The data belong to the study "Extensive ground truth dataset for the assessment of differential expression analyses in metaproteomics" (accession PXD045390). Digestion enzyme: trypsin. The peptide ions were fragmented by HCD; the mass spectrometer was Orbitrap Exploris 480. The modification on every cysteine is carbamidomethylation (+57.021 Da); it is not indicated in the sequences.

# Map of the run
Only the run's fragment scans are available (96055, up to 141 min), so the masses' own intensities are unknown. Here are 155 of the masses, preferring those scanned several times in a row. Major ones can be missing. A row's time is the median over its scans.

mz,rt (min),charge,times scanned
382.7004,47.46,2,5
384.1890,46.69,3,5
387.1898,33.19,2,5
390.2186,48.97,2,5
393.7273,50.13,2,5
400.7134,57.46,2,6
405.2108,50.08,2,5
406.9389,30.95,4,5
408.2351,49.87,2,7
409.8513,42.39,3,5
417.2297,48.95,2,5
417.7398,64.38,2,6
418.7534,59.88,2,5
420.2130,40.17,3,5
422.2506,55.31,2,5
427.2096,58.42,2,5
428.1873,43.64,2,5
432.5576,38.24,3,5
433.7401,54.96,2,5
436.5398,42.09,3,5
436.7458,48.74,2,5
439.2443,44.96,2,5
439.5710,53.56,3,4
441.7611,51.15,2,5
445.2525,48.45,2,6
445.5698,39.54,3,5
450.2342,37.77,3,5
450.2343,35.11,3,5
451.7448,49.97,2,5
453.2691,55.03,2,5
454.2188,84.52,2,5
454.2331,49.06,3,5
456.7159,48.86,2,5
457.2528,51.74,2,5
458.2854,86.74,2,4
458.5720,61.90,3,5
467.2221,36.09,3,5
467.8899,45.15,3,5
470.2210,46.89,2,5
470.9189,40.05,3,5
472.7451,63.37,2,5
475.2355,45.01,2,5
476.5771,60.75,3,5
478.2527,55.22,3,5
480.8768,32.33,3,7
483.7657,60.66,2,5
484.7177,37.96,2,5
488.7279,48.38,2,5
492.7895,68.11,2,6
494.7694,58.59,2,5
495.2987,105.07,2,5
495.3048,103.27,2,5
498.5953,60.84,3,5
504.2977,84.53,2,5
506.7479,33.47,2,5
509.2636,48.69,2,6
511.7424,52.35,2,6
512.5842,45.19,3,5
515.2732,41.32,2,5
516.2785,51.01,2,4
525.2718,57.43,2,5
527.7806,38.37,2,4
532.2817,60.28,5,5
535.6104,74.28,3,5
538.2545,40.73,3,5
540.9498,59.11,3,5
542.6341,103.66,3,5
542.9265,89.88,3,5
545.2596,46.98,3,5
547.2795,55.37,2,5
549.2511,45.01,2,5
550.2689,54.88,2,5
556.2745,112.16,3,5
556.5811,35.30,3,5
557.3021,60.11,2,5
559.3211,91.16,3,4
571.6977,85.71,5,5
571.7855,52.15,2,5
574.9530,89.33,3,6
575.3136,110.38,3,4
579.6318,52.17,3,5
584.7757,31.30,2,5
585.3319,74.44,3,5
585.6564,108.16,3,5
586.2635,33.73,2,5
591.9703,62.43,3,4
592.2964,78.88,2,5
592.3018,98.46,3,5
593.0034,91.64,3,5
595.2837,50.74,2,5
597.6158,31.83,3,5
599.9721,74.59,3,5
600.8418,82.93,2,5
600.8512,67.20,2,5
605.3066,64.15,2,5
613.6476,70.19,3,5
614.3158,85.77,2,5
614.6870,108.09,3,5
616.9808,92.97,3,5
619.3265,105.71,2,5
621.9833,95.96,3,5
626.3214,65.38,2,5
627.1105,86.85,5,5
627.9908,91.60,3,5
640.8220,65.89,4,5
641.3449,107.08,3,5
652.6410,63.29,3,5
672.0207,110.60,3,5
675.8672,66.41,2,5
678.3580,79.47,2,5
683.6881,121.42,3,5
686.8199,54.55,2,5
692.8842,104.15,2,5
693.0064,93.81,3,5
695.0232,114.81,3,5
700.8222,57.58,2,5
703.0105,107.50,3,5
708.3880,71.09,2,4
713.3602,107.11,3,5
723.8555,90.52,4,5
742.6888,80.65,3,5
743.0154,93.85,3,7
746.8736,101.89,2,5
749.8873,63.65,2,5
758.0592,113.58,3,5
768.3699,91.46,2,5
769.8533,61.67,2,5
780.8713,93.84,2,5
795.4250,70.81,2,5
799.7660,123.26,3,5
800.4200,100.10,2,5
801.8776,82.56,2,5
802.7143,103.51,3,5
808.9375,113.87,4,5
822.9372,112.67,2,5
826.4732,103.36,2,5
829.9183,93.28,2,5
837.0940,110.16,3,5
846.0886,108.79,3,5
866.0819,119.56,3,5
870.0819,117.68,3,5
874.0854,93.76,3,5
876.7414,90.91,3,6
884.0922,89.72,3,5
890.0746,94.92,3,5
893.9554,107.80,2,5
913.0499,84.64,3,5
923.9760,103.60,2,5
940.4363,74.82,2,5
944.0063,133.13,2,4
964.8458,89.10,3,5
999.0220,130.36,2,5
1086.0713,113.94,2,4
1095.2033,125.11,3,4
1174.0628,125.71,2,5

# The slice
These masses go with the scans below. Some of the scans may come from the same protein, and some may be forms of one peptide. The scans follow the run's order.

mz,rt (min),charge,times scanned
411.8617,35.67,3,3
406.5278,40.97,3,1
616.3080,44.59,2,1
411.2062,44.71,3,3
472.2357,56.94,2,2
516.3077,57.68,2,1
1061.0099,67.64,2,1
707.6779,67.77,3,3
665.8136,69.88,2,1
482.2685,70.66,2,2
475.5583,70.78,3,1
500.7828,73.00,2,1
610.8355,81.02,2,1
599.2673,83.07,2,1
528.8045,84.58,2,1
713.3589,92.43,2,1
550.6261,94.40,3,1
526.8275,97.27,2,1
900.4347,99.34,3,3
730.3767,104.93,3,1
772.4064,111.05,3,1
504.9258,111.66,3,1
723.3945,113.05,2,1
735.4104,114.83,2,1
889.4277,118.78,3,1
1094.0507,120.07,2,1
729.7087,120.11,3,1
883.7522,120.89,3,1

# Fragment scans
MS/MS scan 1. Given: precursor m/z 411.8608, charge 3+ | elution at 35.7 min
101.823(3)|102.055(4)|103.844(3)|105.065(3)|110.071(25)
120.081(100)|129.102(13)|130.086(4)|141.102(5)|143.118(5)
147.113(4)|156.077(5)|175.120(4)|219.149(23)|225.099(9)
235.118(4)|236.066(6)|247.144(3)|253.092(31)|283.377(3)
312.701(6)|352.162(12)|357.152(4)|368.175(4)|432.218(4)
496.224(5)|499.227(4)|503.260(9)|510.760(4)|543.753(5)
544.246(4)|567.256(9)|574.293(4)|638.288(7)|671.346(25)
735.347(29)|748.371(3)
Putative IDs:
#1 FVDHPAASSM[Oxidation]R - 0.99
Protein: Transmembrane acid tolerance protein (lpiA, Q1MC47, Rhizobium johnstonii)
Fragment ions: 175.12 y1 | 496.22 y4 | 567.26 y5 | 638.29 y6 | 735.35 y7 | 368.18 y7^2 | 543.75 y10^2 | 247.14 b2 | 499.23 b4 | 432.22 y4-64 | 503.26 y5-64 | 574.29 y6-64 | 671.35 y7-64 | 219.15 a2 | 225.10 int(DH-28) | 235.12 int(HP) | 253.09 int(DH) | 352.16 int(VDH) | 110.07 Imm-H | 120.08 Imm-F

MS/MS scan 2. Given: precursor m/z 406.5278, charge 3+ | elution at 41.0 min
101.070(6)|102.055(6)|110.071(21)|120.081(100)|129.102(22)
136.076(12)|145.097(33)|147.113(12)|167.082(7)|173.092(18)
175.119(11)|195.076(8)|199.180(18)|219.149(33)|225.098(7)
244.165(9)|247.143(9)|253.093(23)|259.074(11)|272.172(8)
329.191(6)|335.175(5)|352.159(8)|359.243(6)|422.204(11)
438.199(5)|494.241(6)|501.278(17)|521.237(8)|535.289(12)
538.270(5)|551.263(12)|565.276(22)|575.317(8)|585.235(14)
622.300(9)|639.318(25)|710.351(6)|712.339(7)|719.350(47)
Against scan 1, this peptide measures about 16.00 Da lighter. Recurring here: scan 1's b2 and y1. Moved by the same mass: scan 1's y5 to 551.26, y6 to 622.30, y7 to 719.35.
Putative IDs:
#1 FVDHPAASSMR - 0.99
Protein: Transmembrane acid tolerance protein (lpiA, Q1MC47, Rhizobium johnstonii)
Fragment ions: 175.12 y1 | 551.26 y5 | 622.30 y6 | 719.35 y7 | 247.14 b2 | 219.15 a2 | 352.16 int(VDH) | 110.07 Imm-H | 120.08 Imm-F

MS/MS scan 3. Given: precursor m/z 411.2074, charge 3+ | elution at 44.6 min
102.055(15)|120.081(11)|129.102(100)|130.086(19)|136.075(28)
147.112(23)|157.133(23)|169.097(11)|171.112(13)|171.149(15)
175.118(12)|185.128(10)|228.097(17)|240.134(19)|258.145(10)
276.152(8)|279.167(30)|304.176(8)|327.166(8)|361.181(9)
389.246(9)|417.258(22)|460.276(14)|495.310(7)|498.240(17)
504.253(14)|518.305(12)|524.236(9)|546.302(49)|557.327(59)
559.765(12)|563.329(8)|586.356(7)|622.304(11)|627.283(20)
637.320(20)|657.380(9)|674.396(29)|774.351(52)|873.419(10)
Putative IDs:
#1 IGSTVFEHGER - 0.99
Protein: Transmembrane acid tolerance protein (lpiA, Q1MC47, Rhizobium johnstonii)
Fragment ions: 175.12 y1 | 361.18 y3 | 498.24 y4 | 627.28 y5 | 774.35 y6 | 873.42 y7 | 559.77 y10^2 | 171.11 b2 | 258.15 b3 | 240.13 b3-18 | 102.06 Imm-E | 120.08 Imm-F

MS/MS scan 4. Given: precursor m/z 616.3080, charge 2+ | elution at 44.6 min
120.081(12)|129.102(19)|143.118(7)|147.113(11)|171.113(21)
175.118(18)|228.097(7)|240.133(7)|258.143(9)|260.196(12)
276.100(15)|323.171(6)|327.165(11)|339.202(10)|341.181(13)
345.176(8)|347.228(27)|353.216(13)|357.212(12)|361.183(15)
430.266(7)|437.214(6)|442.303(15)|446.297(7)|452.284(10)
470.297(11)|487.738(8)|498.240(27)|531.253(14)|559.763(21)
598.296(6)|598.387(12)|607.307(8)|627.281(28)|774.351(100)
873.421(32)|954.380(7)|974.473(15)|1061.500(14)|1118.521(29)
Same neutral mass as scan 3, at another charge and at about the same time. Recurring here: that scan's b3, y1, y3, y4, y5, y6, y7 and y10^2.
Putative IDs:
#1 IGSTVFEHGER - 0.99
Protein: Transmembrane acid tolerance protein (lpiA, Q1MC47, Rhizobium johnstonii)
Fragment ions: 175.12 y1 | 361.18 y3 | 498.24 y4 | 627.28 y5 | 774.35 y6 | 873.42 y7 | 437.21 y7^2 | 974.47 y8 | 487.74 y8^2 | 1061.50 y9 | 531.25 y9^2 | 1118.52 y10 | 559.76 y10^2 | 171.11 b2 | 258.14 b3 | 240.13 b3-18 | 341.18 b4-18 | 143.12 a2 | 607.31 p-18^2 | 345.18 int(GSTV) | 120.08 Imm-F

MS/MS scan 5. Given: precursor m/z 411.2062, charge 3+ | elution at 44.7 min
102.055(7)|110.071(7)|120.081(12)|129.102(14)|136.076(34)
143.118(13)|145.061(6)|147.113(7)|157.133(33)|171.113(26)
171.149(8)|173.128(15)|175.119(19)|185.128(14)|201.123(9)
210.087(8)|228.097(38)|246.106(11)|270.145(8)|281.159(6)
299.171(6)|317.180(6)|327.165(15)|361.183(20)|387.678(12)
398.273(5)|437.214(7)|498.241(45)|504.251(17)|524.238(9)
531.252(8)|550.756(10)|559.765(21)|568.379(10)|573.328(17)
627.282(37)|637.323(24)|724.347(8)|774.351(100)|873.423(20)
Same precursor as scan 3 and at about the same time. Recurring here: scan 3's b2, y1, y3, y4, y5, y6, y7 and y10^2.
Putative IDs:
#1 IGSTVFEHGER - 0.99
Protein: Transmembrane acid tolerance protein (lpiA, Q1MC47, Rhizobium johnstonii)
Fragment ions: 175.12 y1 | 361.18 y3 | 498.24 y4 | 627.28 y5 | 774.35 y6 | 387.68 y6^2 | 873.42 y7 | 437.21 y7^2 | 531.25 y9^2 | 559.77 y10^2 | 171.11 b2 | 550.76 y10-18^2 | 143.12 a2 | 145.06 int(GS) | 173.13 int(TV-28) | 201.12 int(TV) | 228.10 int(GST-18) | 246.11 int(GST) | 102.06 Imm-E | 110.07 Imm-H | 120.08 Imm-F

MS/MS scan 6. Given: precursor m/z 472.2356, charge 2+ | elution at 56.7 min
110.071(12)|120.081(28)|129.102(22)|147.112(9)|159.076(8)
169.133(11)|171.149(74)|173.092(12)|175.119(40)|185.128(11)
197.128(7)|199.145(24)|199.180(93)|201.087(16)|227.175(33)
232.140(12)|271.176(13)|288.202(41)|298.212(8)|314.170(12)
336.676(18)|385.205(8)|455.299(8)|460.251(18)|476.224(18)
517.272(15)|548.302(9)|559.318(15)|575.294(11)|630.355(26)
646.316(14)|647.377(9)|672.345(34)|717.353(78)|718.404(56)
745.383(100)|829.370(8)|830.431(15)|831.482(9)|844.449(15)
Putative IDs:
#1 EAAPVWDR - 0.99
Protein: Transmembrane acid tolerance protein (lpiA, Q1MC47, Rhizobium johnstonii)
Fragment ions: 175.12 y1 | 476.22 y3 | 575.29 y4 | 672.35 y5 | 336.68 y5^2 | 201.09 b2 | 173.09 a2
Looks chimeric with: VVDAVGDIR [z=2] - 199.15 b2 | 288.20 y2 | 314.17 b3 | 385.21 b4 | 460.25 y4 | 559.32 y5 | 630.36 y6 | 745.38 y7 | 844.45 y8

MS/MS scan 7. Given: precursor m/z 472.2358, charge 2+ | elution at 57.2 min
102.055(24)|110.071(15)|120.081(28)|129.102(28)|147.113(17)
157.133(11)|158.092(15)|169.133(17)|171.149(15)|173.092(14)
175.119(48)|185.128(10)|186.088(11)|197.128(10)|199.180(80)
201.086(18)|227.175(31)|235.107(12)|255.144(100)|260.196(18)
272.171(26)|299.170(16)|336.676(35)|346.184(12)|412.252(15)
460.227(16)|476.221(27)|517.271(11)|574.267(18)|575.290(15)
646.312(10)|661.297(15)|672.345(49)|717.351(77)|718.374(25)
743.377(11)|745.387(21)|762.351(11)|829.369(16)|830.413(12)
Same precursor as scan 6 and at about the same time. Shared peaks include that scan's b2, y1, y3, y4, y5 and y5^2.
Putative IDs:
#1 EAAPVWDR - 0.99
Protein: Transmembrane acid tolerance protein (lpiA, Q1MC47, Rhizobium johnstonii)
Fragment ions: 175.12 y1 | 476.22 y3 | 575.29 y4 | 672.35 y5 | 336.68 y5^2 | 743.38 y6 | 201.09 b2 | 158.09 y1-17 | 102.06 a1 | 173.09 a2
Looks chimeric with: ILNALETSNNGNR [z=3] - 227.18 b2 | 346.18 y3 | 412.25 b4 | 460.23 y4 | 574.27 y5 | 661.30 y6 | 762.35 y7

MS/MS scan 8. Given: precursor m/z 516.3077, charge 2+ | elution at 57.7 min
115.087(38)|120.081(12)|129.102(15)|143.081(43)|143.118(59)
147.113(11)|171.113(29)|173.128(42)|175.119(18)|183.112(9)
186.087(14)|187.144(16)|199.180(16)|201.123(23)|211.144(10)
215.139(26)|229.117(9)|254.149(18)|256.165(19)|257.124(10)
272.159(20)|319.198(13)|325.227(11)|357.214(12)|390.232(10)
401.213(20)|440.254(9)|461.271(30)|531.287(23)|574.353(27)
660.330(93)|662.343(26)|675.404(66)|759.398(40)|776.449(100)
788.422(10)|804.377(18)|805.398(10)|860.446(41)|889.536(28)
Putative IDs:
#1 AALTTIAATAK - 0.99
Protein: Cytochrome c (cycP, Q1MJL7, Rhizobium johnstonii)
Fragment ions: 147.11 y1 | 319.20 y3 | 390.23 y4 | 461.27 y5 | 574.35 y6 | 675.40 y7 | 776.45 y8 | 889.54 y9 | 143.08 b2 | 256.17 b3 | 357.21 b4 | 129.10 y1-18 | 201.12 y2-17 | 440.25 b5-18 | 115.09 a2 | 187.14 int(LT-28) | 215.14 int(LT)
Looks chimeric with: GLTVEENIR [z=2] - 171.11 b2 | 175.12 y1 | 272.16 b3 | 531.29 y4 | 660.33 y5 | 759.40 y6 | 860.45 y7

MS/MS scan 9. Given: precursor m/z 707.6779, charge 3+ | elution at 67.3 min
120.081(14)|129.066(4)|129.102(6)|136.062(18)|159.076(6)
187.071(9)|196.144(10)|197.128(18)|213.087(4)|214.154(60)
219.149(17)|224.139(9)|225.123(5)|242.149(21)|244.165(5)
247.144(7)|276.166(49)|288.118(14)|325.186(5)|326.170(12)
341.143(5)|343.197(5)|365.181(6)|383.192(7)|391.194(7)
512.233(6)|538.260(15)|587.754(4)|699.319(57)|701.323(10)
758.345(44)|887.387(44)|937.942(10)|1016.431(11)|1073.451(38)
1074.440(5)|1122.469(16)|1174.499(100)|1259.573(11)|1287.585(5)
Putative IDs:
#1 VFPDQFKPGTETGDEAASPK - 0.60
Protein: Cytochrome c (cycP, Q1MJL7, Rhizobium johnstonii), if the peptide is right
Fragment ions: 244.17 y2 | 1259.57 y13 | 937.94 y18^2 | 247.14 b2 | 129.10 y1-18 | 699.32 y7-18 | 887.39 b17-17^2 | 219.15 a2 | 288.12 int(GTE) | 341.14 int(PDQ) | 120.08 Imm-F
Looks chimeric with: QITGEEGYFDTR [z=2] - 242.15 b2 | 276.17 y2 | 343.20 b3 | 391.19 y3 | 538.26 y4 | 701.32 y5 | 758.35 y6 | 1016.43 y8 | 1073.45 y9 | 1174.50 y10 | 1287.59 y11

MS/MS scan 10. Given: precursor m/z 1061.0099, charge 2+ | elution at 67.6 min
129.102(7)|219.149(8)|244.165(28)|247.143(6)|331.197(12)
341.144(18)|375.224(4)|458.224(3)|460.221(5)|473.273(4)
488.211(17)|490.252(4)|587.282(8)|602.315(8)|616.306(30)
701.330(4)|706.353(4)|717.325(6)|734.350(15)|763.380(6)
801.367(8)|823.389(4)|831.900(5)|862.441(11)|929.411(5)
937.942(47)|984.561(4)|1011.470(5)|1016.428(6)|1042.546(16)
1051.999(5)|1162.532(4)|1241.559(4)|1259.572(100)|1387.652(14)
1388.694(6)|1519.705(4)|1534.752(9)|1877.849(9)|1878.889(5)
Putative IDs:
#1 VFPDQFKPGTETGDEAASPK - 0.99
Protein: Cytochrome c (cycP, Q1MJL7, Rhizobium johnstonii)
Fragment ions: 244.17 y2 | 331.20 y3 | 473.27 y5 | 602.32 y6 | 1162.53 y12 | 1259.57 y13 | 1387.65 y14 | 1534.75 y15 | 831.90 y16^2 | 937.94 y18^2 | 1011.47 y19^2 | 247.14 b2 | 587.28 b5 | 734.35 b6 | 862.44 b7 | 1519.71 b14 | 1877.85 b18 | 129.10 y1-18 | 1241.56 y13-18 | 823.39 y16-17^2 | 717.33 b6-17 | 219.15 a2 | 706.35 a6 | 1052.00 p-18^2 | 341.14 int(PDQ) | 488.21 int(FPDQ) | 616.31 int(PDQFK)

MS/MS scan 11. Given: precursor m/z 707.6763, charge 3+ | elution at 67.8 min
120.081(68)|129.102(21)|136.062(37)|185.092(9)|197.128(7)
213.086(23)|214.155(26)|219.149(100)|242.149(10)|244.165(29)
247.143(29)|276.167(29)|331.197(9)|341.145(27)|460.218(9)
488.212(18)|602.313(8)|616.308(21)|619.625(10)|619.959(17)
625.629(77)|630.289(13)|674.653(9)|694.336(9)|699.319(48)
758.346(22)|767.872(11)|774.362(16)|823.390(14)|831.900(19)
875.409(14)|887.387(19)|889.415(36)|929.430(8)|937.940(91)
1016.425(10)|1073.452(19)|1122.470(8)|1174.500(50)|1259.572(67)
The same neutral mass as scan 10, at another charge and at about the same time. Shared peaks include scan 10's b2, y2, y3, y6, y13, y16^2 and y18^2.
Putative IDs:
#1 VFPDQFKPGTETGDEAASPK - 0.99
Protein: Cytochrome c (cycP, Q1MJL7, Rhizobium johnstonii)
Fragment ions: 244.17 y2 | 331.20 y3 | 602.31 y6 | 774.36 y8 | 875.41 y9 | 1259.57 y13 | 630.29 y13^2 | 694.34 y14^2 | 767.87 y15^2 | 831.90 y16^2 | 889.42 y17^2 | 937.94 y18^2 | 625.63 y18^3 | 674.65 y19^3 | 247.14 b2 | 129.10 y1-18 | 823.39 y16-17^2 | 929.43 y18-17^2 | 219.15 a2 | 185.09 int(SP) | 213.09 int(PD) | 341.15 int(PDQ) | 488.21 int(FPDQ) | 616.31 int(PDQFK) | 120.08 Imm-F

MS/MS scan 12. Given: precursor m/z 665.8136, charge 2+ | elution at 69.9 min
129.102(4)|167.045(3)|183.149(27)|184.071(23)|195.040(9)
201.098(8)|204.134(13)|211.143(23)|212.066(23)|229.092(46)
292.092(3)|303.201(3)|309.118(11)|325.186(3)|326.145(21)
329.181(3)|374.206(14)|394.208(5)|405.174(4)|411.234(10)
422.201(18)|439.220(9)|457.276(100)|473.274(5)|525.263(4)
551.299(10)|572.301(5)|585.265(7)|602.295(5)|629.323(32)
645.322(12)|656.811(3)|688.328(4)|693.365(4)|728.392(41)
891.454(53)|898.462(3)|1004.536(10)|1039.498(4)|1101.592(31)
Putative IDs:
#1 QYCSVTFNVGR - 0.60
Protein: Regulator of flagellar and motility genes, also regulates rem (visN, Q1MLG3, Rhizobium johnstonii), if the peptide is right
Fragment ions: 693.37 y6 | 1039.50 y9 | 656.81 p-18^2
Looks chimeric with: NNPLYVGDPGVGK [z=2] - 204.13 y2 | 229.09 b2 | 303.20 y3 | 326.15 b3 | 457.28 y5 | 572.30 y6 | 602.30 b5 | 629.32 y7 | 728.39 y8 | 891.45 y9 | 1004.54 y10 | 1101.59 y11

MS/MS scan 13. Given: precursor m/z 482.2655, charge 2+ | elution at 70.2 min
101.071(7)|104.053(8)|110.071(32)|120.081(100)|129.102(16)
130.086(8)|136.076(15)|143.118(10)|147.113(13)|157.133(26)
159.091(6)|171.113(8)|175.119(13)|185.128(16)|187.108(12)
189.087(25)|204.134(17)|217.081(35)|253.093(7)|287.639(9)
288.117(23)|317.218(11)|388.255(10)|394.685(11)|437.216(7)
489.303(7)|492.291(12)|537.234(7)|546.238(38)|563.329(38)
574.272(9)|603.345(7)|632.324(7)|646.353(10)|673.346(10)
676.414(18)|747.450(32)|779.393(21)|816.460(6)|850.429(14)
Putative IDs:
#1 SEAIAFAVR - 0.99
Protein: Regulator of flagellar and motility genes, also regulates rem (visN, Q1MLG3, Rhizobium johnstonii)
Fragment ions: 175.12 y1 | 492.29 y4 | 563.33 y5 | 676.41 y6 | 747.45 y7 | 217.08 b2 | 288.12 b3 | 189.09 a2 | 143.12 int(AV-28) | 157.13 int(AI-28) | 171.11 int(AV) | 185.13 int(AI) | 120.08 Imm-F
Looks chimeric with: HDLAHVDTSDFSNTALGK [z=4] - 147.11 y1 | 204.13 y2 | 253.09 b2 | 317.22 y3 | 388.26 y4 | 437.22 b4 | 489.30 y5 | 574.27 b5 | 603.35 y6

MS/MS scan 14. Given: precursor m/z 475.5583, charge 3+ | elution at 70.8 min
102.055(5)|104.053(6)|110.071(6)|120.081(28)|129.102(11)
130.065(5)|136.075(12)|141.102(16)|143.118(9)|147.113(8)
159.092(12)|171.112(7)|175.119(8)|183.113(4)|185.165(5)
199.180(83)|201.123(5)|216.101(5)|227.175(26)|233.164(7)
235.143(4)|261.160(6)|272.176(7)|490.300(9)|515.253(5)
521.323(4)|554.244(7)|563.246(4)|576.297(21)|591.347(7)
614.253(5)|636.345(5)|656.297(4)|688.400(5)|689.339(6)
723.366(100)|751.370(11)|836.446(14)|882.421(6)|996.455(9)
Putative IDs:
#1 IWENMDDFKAR - 0.99
Protein: Cytochrome c (cycP, Q1MJL7, Rhizobium johnstonii)
Fragment ions: 175.12 y1 | 521.32 y4 | 261.16 y4^2 | 636.35 y5 | 751.37 y6 | 882.42 y7 | 996.46 y8 | 563.25 y9^2 | 656.30 y10^2 | 554.24 y9-18^2 | 272.18 a2 | 102.06 Imm-E | 104.05 Imm-M | 120.08 Imm-F | 159.09 Imm-W

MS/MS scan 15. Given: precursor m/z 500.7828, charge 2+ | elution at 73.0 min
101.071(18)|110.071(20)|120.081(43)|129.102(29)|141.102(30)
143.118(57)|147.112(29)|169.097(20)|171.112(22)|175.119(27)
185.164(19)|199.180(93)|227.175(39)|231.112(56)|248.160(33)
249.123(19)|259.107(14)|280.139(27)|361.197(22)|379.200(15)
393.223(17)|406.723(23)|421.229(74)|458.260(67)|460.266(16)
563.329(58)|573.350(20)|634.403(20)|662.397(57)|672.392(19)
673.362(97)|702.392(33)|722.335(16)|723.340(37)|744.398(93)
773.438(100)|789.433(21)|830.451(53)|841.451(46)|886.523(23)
Putative IDs:
#1 AVQELVWR - 0.95
Protein: Transmembrane acid tolerance protein (lpiA, Q1MC47, Rhizobium johnstonii)
Fragment ions: 175.12 y1 | 361.20 y2 | 460.27 y3 | 573.35 y4 | 702.39 y5 | 830.45 y6 | 171.11 b2 | 406.72 y6-18^2 | 143.12 a2 | 101.07 Imm-Q
Looks chimeric with: AAHLLGVPAGDNVIR [z=3] - 280.14 b3 | 393.22 b4 | 563.33 b6 | 662.40 b7 | 673.36 y6 | 744.40 y7 | 841.45 y8

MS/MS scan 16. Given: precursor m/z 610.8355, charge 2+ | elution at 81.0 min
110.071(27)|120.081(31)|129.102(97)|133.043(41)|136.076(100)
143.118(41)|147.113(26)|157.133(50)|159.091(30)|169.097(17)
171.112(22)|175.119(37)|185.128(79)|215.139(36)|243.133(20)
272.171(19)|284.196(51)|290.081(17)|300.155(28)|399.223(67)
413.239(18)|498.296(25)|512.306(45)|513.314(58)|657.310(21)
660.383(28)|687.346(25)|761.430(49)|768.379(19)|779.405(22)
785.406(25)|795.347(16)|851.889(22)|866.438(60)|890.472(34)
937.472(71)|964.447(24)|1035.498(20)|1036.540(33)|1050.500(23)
Putative IDs:
#1 ALVASSFIAGER - 0.90
Protein: Alpha/beta fold hydrolase (pRL120699, Q1M3B7, Rhizobium johnstonii)
Fragment ions: 175.12 y1 | 779.41 y7 | 866.44 y8 | 937.47 y9 | 1036.54 y10 | 185.13 b2 | 284.20 b3 | 157.13 a2 | 120.08 Imm-F
Looks chimeric with: GLCETFPQIR [z=2] - 171.11 b2 | 513.31 y4 | 660.38 y5 | 761.43 y6 | 890.47 y7 | 1050.50 y8

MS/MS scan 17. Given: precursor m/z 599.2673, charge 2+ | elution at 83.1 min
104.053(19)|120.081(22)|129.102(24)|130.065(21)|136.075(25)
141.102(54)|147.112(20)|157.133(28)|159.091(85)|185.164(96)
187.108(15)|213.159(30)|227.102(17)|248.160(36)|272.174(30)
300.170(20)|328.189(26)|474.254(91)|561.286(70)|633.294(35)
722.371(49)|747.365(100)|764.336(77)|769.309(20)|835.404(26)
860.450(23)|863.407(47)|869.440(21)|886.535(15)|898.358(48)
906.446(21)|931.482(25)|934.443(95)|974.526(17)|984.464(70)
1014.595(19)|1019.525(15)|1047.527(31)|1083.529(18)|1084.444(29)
Putative IDs:
#1 IWENMDDFK - 0.99
Protein: Cytochrome c (cycP, Q1MJL7, Rhizobium johnstonii)
Fragment ions: 147.11 y1 | 769.31 y6 | 898.36 y7 | 1084.44 y8 | 300.17 b2 | 129.10 y1-18 | 272.17 a2 | 104.05 Imm-M | 120.08 Imm-F | 159.09 Imm-W
Looks chimeric with: YSRPEMVAIWSPETK [z=3] - 248.16 y2 | 474.25 y4 | 561.29 y5 | 633.29 b5 | 747.37 y6 | 764.34 b6 | 860.45 y7 | 863.41 b7 | 931.48 y8 | 934.44 b8 | 1047.53 b9

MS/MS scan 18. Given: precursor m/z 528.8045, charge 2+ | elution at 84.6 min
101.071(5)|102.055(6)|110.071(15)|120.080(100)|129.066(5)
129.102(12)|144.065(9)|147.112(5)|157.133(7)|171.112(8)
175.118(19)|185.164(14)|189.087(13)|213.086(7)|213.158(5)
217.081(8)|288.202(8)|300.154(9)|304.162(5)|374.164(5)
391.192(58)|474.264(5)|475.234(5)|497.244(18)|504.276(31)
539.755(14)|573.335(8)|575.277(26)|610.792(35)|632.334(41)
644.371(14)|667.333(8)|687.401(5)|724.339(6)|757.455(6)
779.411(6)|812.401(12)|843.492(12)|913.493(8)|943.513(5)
Putative IDs:
#1 LGELAVADLR - 0.90
Protein: Transmembrane acid tolerance protein (lpiA, Q1MC47, Rhizobium johnstonii)
Fragment ions: 175.12 y1 | 288.20 y2 | 474.26 y4 | 573.34 y5 | 644.37 y6 | 757.46 y7 | 943.51 y9 | 171.11 b2 | 300.15 b3 | 102.06 Imm-E
Looks chimeric with: QRPDPAFHEAALFGAISER [z=4] - 304.16 y2 | 391.19 y3 | 497.24 b4 | 504.28 y4 | 632.33 y6 | 812.40 b7

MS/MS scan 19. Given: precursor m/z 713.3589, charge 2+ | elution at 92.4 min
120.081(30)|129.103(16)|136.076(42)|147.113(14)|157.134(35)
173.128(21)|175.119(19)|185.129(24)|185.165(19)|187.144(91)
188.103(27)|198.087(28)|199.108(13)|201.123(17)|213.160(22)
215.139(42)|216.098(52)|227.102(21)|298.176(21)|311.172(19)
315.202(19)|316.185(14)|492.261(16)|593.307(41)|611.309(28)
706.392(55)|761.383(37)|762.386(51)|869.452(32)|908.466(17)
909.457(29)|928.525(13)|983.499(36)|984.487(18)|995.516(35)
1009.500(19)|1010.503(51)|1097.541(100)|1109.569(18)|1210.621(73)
Putative IDs:
#1 NTINNYITSVMR - 0.99
Protein: Regulator of flagellar and motility genes, also regulates rem (visN, Q1MLG3, Rhizobium johnstonii)
Fragment ions: 175.12 y1 | 492.26 y4 | 593.31 y5 | 706.39 y6 | 869.45 y7 | 983.50 y8 | 1097.54 y9 | 1210.62 y10 | 216.10 b2 | 198.09 b2-18 | 311.17 b3-18 | 188.10 a2 | 136.08 Imm-Y
Looks chimeric with: TITVTFPADYPAK [z=2] - 147.11 y1 | 215.14 b2 | 315.20 y3 | 316.19 b3 | 761.38 y7 | 1009.50 y9

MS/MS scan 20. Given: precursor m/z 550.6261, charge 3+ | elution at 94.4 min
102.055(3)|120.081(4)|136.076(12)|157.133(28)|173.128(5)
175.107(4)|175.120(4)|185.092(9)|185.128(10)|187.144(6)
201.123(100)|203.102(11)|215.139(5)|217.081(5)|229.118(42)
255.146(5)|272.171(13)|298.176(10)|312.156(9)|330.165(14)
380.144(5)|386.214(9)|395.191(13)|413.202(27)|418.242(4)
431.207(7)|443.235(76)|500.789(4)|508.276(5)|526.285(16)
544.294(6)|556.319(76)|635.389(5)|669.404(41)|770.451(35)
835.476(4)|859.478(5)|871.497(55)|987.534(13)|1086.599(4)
Putative IDs:
#1 ALTDYVGASHYLLAR - 0.90
Protein: Regulator of flagellar and motility genes, also regulates rem (visN, Q1MLG3, Rhizobium johnstonii)
Fragment ions: 175.12 y1 | 635.39 y5 | 859.48 y7 | 987.53 y9 | 1086.60 y10 | 185.13 b2 | 157.13 a2 | 136.08 Imm-Y
Looks chimeric with: DITTLLGNPR [z=2] - 229.12 b2 | 272.17 y2 | 330.17 b3 | 386.21 y3 | 443.24 y4 | 544.29 b5 | 556.32 y5 | 669.40 y6 | 770.45 y7 | 871.50 y8

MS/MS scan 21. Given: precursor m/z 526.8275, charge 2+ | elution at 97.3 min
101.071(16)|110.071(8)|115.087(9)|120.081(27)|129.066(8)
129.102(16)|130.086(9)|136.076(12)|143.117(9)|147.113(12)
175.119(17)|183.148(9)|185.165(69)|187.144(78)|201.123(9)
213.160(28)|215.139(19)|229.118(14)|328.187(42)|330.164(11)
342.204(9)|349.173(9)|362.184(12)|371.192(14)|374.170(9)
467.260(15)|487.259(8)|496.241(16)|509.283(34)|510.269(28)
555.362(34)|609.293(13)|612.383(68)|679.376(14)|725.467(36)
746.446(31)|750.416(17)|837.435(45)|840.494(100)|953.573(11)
Putative IDs:
#1 VLDLGPVAIR - 0.50
#2 VLDIGPVAIR - 0.50
Protein: Transmembrane acid tolerance protein (lpiA, Q1MC47, Rhizobium johnstonii)
Fragment ions for the first candidate: 175.12 y1 | 555.36 y5 | 612.38 y6 | 725.47 y7 | 840.49 y8 | 953.57 y9 | 213.16 b2 | 328.19 b3 | 185.17 a2 | 201.12 int(LD-28) | 229.12 int(LD) | 342.20 int(LDL)
Looks chimeric with: TLDLIFSDK [z=2] - 147.11 y1 | 215.14 b2 | 330.16 b3 | 349.17 y3 | 496.24 y4 | 837.44 y7

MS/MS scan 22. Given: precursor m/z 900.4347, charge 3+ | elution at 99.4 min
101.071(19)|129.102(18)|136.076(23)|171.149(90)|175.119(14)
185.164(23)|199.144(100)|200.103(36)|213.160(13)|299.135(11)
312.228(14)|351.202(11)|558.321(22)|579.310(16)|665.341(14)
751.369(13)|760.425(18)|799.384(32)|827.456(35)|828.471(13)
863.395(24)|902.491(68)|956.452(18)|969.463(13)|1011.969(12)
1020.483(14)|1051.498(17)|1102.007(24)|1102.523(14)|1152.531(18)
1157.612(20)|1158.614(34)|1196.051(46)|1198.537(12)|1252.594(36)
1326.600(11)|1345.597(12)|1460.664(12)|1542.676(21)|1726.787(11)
Putative IDs: unknown

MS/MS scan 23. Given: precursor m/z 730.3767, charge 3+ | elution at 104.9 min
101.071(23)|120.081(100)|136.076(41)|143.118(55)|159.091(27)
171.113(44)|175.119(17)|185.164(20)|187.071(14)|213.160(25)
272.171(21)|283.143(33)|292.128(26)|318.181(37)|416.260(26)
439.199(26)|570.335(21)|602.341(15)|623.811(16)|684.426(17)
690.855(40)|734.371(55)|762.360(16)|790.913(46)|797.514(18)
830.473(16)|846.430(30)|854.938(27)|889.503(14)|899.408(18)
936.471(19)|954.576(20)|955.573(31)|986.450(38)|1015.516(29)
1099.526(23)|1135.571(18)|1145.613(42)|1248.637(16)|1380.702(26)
Putative IDs:
#1 AVFYQISPALLSHCADAGLR - 0.99
Protein: Transmembrane acid tolerance protein (lpiA, Q1MC47, Rhizobium johnstonii)
Fragment ions: 175.12 y1 | 416.26 y4 | 762.36 y7 | 899.41 y8 | 986.45 y9 | 1099.53 y10 | 1380.70 y13 | 690.86 y13^2 | 734.37 y14^2 | 790.91 y15^2 | 854.94 y16^2 | 936.47 y17^2 | 171.11 b2 | 318.18 b3 | 846.43 y16-17^2 | 143.12 a2 | 187.07 int(AD) | 292.13 int(YQ) | 439.20 int(FYQ) | 101.07 Imm-Q | 120.08 Imm-F | 136.08 Imm-Y

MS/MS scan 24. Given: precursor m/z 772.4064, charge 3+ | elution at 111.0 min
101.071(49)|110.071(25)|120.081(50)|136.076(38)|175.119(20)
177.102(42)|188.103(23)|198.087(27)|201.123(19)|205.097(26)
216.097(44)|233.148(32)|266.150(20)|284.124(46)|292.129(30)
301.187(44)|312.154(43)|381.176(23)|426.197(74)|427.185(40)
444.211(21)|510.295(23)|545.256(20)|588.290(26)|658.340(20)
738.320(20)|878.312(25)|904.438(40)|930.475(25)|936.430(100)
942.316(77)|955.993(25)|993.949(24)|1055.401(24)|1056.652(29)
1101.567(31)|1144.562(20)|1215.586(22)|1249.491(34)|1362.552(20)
Putative IDs:
#1 GFSLGAFDSDYVSSQPVGILKK - 0.55
Protein: Transmembrane acid tolerance protein (lpiA, Q1MC47, Rhizobium johnstonii), if the peptide is right
Fragment ions: 1056.65 y10 | 955.99 y18^2 | 205.10 b2 | 292.13 b3 | 177.10 a2 | 101.07 Imm-Q | 120.08 Imm-F | 136.08 Imm-Y
Looks chimeric with: QSLDPADLLIGHIGGM[Oxidation]DCCAR [z=3] - 175.12 y1 | 216.10 b2 | 444.21 b4 | 942.32 y8 | 1055.40 y9 | 1249.49 y11

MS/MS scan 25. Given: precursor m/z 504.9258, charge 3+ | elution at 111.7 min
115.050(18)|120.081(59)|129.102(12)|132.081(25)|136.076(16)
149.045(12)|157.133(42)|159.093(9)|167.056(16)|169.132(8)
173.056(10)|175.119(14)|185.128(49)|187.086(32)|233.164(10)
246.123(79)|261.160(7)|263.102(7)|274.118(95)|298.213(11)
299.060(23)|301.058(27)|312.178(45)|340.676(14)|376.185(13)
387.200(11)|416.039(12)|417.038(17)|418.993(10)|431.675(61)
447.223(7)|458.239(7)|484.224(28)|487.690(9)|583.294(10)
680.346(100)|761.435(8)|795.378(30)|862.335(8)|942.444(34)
Putative IDs:
#1 SWIALFDPVGDHR - 0.99
Protein: Transmembrane acid tolerance protein (lpiA, Q1MC47, Rhizobium johnstonii)
Fragment ions: 175.12 y1 | 312.18 y2 | 484.22 y4 | 583.29 y5 | 680.35 y6 | 340.68 y6^2 | 795.38 y7 | 942.44 y8 | 274.12 b2 | 387.20 b3 | 458.24 b4 | 246.12 a2 | 157.13 int(IA-28) | 173.06 int(GD) | 185.13 int(IA) | 233.16 int(LF-28) | 261.16 int(LF) | 263.10 int(FD) | 298.21 int(IAL) | 376.19 int(LFD) | 447.22 int(ALFD) | 120.08 Imm-F | 159.09 Imm-W

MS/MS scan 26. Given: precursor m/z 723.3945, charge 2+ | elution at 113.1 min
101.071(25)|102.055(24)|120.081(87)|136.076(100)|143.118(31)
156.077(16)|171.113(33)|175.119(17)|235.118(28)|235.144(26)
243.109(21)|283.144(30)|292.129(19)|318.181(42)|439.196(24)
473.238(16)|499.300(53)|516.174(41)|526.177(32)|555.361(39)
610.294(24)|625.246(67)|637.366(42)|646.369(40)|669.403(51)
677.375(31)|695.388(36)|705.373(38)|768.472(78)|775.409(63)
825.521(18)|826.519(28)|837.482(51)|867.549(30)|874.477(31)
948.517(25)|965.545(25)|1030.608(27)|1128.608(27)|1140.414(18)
Against scan 23, this peptide measures about 743.33 Da lighter. Recurring here: scan 23's b2 and b3. Moved by the same mass: that scan's y8 to 156.08 (y1 here), y9 to 243.11 (y2 here), y13 to 637.37 (y6 here).
Putative IDs:
#1 AVFYQISPALLSH - 0.99
Protein: Transmembrane acid tolerance protein (lpiA, Q1MC47, Rhizobium johnstonii)
Fragment ions: 156.08 y1 | 243.11 y2 | 637.37 y6 | 837.48 y8 | 965.55 y9 | 1128.61 y10 | 171.11 b2 | 318.18 b3 | 948.52 y9-17 | 143.12 a2 | 439.20 int(FYQ) | 101.07 Imm-Q | 120.08 Imm-F | 136.08 Imm-Y

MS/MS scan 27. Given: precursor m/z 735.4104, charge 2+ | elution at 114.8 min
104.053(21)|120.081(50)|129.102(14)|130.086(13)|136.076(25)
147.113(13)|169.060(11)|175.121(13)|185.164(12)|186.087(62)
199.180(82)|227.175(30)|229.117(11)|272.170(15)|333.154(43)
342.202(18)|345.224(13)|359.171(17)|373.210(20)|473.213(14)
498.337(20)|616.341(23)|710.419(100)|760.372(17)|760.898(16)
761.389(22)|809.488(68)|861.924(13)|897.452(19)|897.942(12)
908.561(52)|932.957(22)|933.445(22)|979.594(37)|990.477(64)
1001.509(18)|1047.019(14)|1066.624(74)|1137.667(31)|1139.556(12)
Putative IDs:
#1 ANFASAVVPDLLPR - 0.99
Protein: Regulator of flagellar and motility genes, also regulates rem (visN, Q1MLG3, Rhizobium johnstonii)
Fragment ions: 175.12 y1 | 272.17 y2 | 498.34 y4 | 710.42 y6 | 809.49 y7 | 908.56 y8 | 979.59 y9 | 1066.62 y10 | 1137.67 y11 | 186.09 b2 | 333.15 b3 | 169.06 b2-17 | 473.21 b5-18 | 199.18 int(LL-28) | 227.18 int(LL) | 229.12 int(DL) | 342.20 int(DLL) | 120.08 Imm-F

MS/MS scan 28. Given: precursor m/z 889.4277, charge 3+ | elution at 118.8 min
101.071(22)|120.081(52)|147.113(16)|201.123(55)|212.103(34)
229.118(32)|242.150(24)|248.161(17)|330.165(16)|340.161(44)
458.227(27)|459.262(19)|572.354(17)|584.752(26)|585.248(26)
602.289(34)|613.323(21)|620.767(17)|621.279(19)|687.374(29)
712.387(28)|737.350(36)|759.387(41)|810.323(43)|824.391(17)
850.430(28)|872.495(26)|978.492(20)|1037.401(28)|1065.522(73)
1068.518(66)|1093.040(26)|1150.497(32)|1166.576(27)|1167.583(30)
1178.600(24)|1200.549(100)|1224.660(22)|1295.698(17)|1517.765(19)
Putative IDs:
#1 CM[Oxidation]QVFQPNFALLPDSAEVPDGASR at M+1 - 0.45
Protein: Regulator of flagellar and motility genes, also regulates rem (visN, Q1MLG3, Rhizobium johnstonii), if the peptide is right
Fragment ions: 602.29 y6 | 1200.55 y12 | 810.32 b6 | 1150.50 b9-18 | 340.16 int(QPN) | 101.07 Imm-Q | 120.08 Imm-F

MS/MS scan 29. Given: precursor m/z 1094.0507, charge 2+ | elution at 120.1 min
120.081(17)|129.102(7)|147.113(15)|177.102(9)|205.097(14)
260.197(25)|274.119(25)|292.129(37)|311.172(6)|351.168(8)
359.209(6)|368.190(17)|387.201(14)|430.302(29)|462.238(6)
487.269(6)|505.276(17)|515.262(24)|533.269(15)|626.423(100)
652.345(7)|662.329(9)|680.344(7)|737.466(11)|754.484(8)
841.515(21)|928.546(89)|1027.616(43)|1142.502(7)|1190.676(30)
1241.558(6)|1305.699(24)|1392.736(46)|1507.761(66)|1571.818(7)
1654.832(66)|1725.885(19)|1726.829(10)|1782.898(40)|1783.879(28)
Putative IDs:
#1 GFSLGAFDSDYVSSQPVGILK - 0.99
Protein: Transmembrane acid tolerance protein (lpiA, Q1MC47, Rhizobium johnstonii)
Fragment ions: 147.11 y1 | 260.20 y2 | 430.30 y4 | 626.42 y6 | 754.48 y7 | 841.52 y8 | 928.55 y9 | 1027.62 y10 | 1190.68 y11 | 1305.70 y12 | 1392.74 y13 | 1507.76 y14 | 1654.83 y15 | 1782.90 y17 | 205.10 b2 | 292.13 b3 | 462.24 b5 | 533.27 b6 | 680.34 b7 | 129.10 y1-18 | 274.12 b3-18 | 387.20 b4-18 | 515.26 b6-18 | 662.33 b7-18 | 177.10 a2 | 505.28 a6 | 652.35 a7 | 120.08 Imm-F

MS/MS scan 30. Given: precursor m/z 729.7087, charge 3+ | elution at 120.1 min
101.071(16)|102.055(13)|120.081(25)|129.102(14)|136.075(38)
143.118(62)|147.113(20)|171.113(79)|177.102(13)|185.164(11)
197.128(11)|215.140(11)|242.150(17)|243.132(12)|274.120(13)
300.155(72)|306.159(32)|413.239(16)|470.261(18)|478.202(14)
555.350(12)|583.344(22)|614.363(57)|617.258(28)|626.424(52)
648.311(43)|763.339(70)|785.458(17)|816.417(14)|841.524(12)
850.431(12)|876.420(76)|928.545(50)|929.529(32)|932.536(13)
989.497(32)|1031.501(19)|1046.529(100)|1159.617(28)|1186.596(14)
Same neutral mass as scan 29, at another charge and at about the same time. The peaks in common include that scan's y1, y6, y8 and y9.
Putative IDs:
#1 GFSLGAFDSDYVSSQPVGILK - 0.60
Protein: Transmembrane acid tolerance protein (lpiA, Q1MC47, Rhizobium johnstonii), if the peptide is right
Fragment ions: 147.11 y1 | 626.42 y6 | 841.52 y8 | 928.55 y9 | 129.10 y1-18 | 274.12 b3-18 | 177.10 a2 | 101.07 Imm-Q | 120.08 Imm-F | 136.08 Imm-Y
Looks chimeric with: GLELGLIDGLGDMR [z=2] - 171.11 b2 | 300.16 b3 | 306.16 y2 | 413.24 b4 | 470.26 b5 | 583.34 b6 | 648.31 y6 | 763.34 y7 | 876.42 y8 | 1046.53 y10 | 1159.62 y11

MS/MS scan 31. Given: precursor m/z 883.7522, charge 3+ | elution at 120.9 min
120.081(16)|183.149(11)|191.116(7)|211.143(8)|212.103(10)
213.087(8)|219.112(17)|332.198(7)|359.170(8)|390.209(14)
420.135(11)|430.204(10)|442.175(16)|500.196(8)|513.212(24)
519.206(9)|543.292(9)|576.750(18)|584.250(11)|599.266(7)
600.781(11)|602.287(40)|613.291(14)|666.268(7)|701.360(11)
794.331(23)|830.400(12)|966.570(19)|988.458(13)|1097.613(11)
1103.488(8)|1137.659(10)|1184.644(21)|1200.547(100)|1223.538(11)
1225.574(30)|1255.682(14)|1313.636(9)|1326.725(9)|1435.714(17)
Putative IDs:
#1 CMQVFQPNFALLPDSAEVPDGASR - 0.99
Protein: Regulator of flagellar and motility genes, also regulates rem (visN, Q1MLG3, Rhizobium johnstonii)
Fragment ions: 390.21 y4 | 602.29 y6 | 701.36 y7 | 830.40 y8 | 988.46 y10 | 1103.49 y11 | 1200.55 y12 | 600.78 y12^2 | 1313.64 y13 | 420.14 b3 | 519.21 b4 | 666.27 b5 | 794.33 b6 | 1223.54 b10 | 183.15 int(LP-28) | 191.12 int(FA-28) | 211.14 int(LP) | 212.10 int(PN) | 213.09 int(PD) | 219.11 int(FA) | 332.20 int(FAL) | 359.17 int(PNF) | 430.20 int(PNFA) | 500.20 int(PDSAE) | 543.29 int(PNFAL) | 599.27 int(PDSAEV) | 120.08 Imm-F

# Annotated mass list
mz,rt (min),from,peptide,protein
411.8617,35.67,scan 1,FVDHPAASSM[Oxidation]R,lpiA
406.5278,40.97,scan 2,FVDHPAASSMR,lpiA
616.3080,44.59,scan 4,IGSTVFEHGER,lpiA
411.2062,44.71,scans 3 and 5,IGSTVFEHGER,lpiA
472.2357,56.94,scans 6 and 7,EAAPVWDR,lpiA
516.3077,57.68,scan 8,AALTTIAATAK,cycP
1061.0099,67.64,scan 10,VFPDQFKPGTETGDEAASPK,cycP
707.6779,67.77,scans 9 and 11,VFPDQFKPGTETGDEAASPK,cycP
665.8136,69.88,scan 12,QYCSVTFNVGR (uncertain),"visN, if the peptide is right"
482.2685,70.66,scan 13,SEAIAFAVR,visN
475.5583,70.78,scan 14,IWENMDDFKAR,cycP
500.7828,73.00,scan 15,AVQELVWR,lpiA
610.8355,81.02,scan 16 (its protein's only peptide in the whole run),ALVASSFIAGER,Alpha/beta fold hydrolase (Q1M3B7) (rests on one peptide)
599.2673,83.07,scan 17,IWENMDDFK,cycP
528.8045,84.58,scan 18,LGELAVADLR,lpiA
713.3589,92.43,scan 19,NTINNYITSVMR,visN
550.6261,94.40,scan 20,ALTDYVGASHYLLAR,visN
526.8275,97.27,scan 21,VLDLGPVAIR (I or L uncertain),lpiA
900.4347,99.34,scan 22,no label,-
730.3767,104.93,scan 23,AVFYQISPALLSHCADAGLR,lpiA
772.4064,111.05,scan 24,GFSLGAFDSDYVSSQPVGILKK (uncertain),"lpiA, if the peptide is right"
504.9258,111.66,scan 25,SWIALFDPVGDHR,lpiA
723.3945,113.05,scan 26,AVFYQISPALLSH,lpiA
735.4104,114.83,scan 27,ANFASAVVPDLLPR,visN
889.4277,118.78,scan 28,CM[Oxidation]QVFQPNFALLPDSAEVPDGASR at M+1 (only a guess),"visN, if the peptide is right"
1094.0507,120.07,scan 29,GFSLGAFDSDYVSSQPVGILK,lpiA
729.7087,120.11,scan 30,GFSLGAFDSDYVSSQPVGILK (uncertain),"lpiA, if the peptide is right"
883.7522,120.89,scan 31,CMQVFQPNFALLPDSAEVPDGASR,visN

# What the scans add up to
- Scans 1, 2, 3, 4, 5, 6, 7, 15, 18, 21, 23, 25, 26 and 29: 10 peptides of Transmembrane acid tolerance protein (lpiA, Q1MC47, Rhizobium johnstonii). These scans cover residues 206-215, 325-335, 586-606, 618-637, 641-650, 708-728 and 797-815 of its 867 residues. Scans 24 and 30 may belong here too.
- Scans 8, 10, 11, 14 and 17: 4 peptides of Cytochrome c (cycP, Q1MJL7, Rhizobium johnstonii). These scans cover residues 61-102 of its 146 residues. Scan 9 may belong here too.
- Scans 13, 19, 20, 27 and 31: 5 peptides of Regulator of flagellar and motility genes, also regulates rem (visN, Q1MLG3, Rhizobium johnstonii). These scans cover residues 30-43, 65-79, 121-144, 231-242 and 250-258 of its 262 residues. Scans 12 and 28 may belong here too.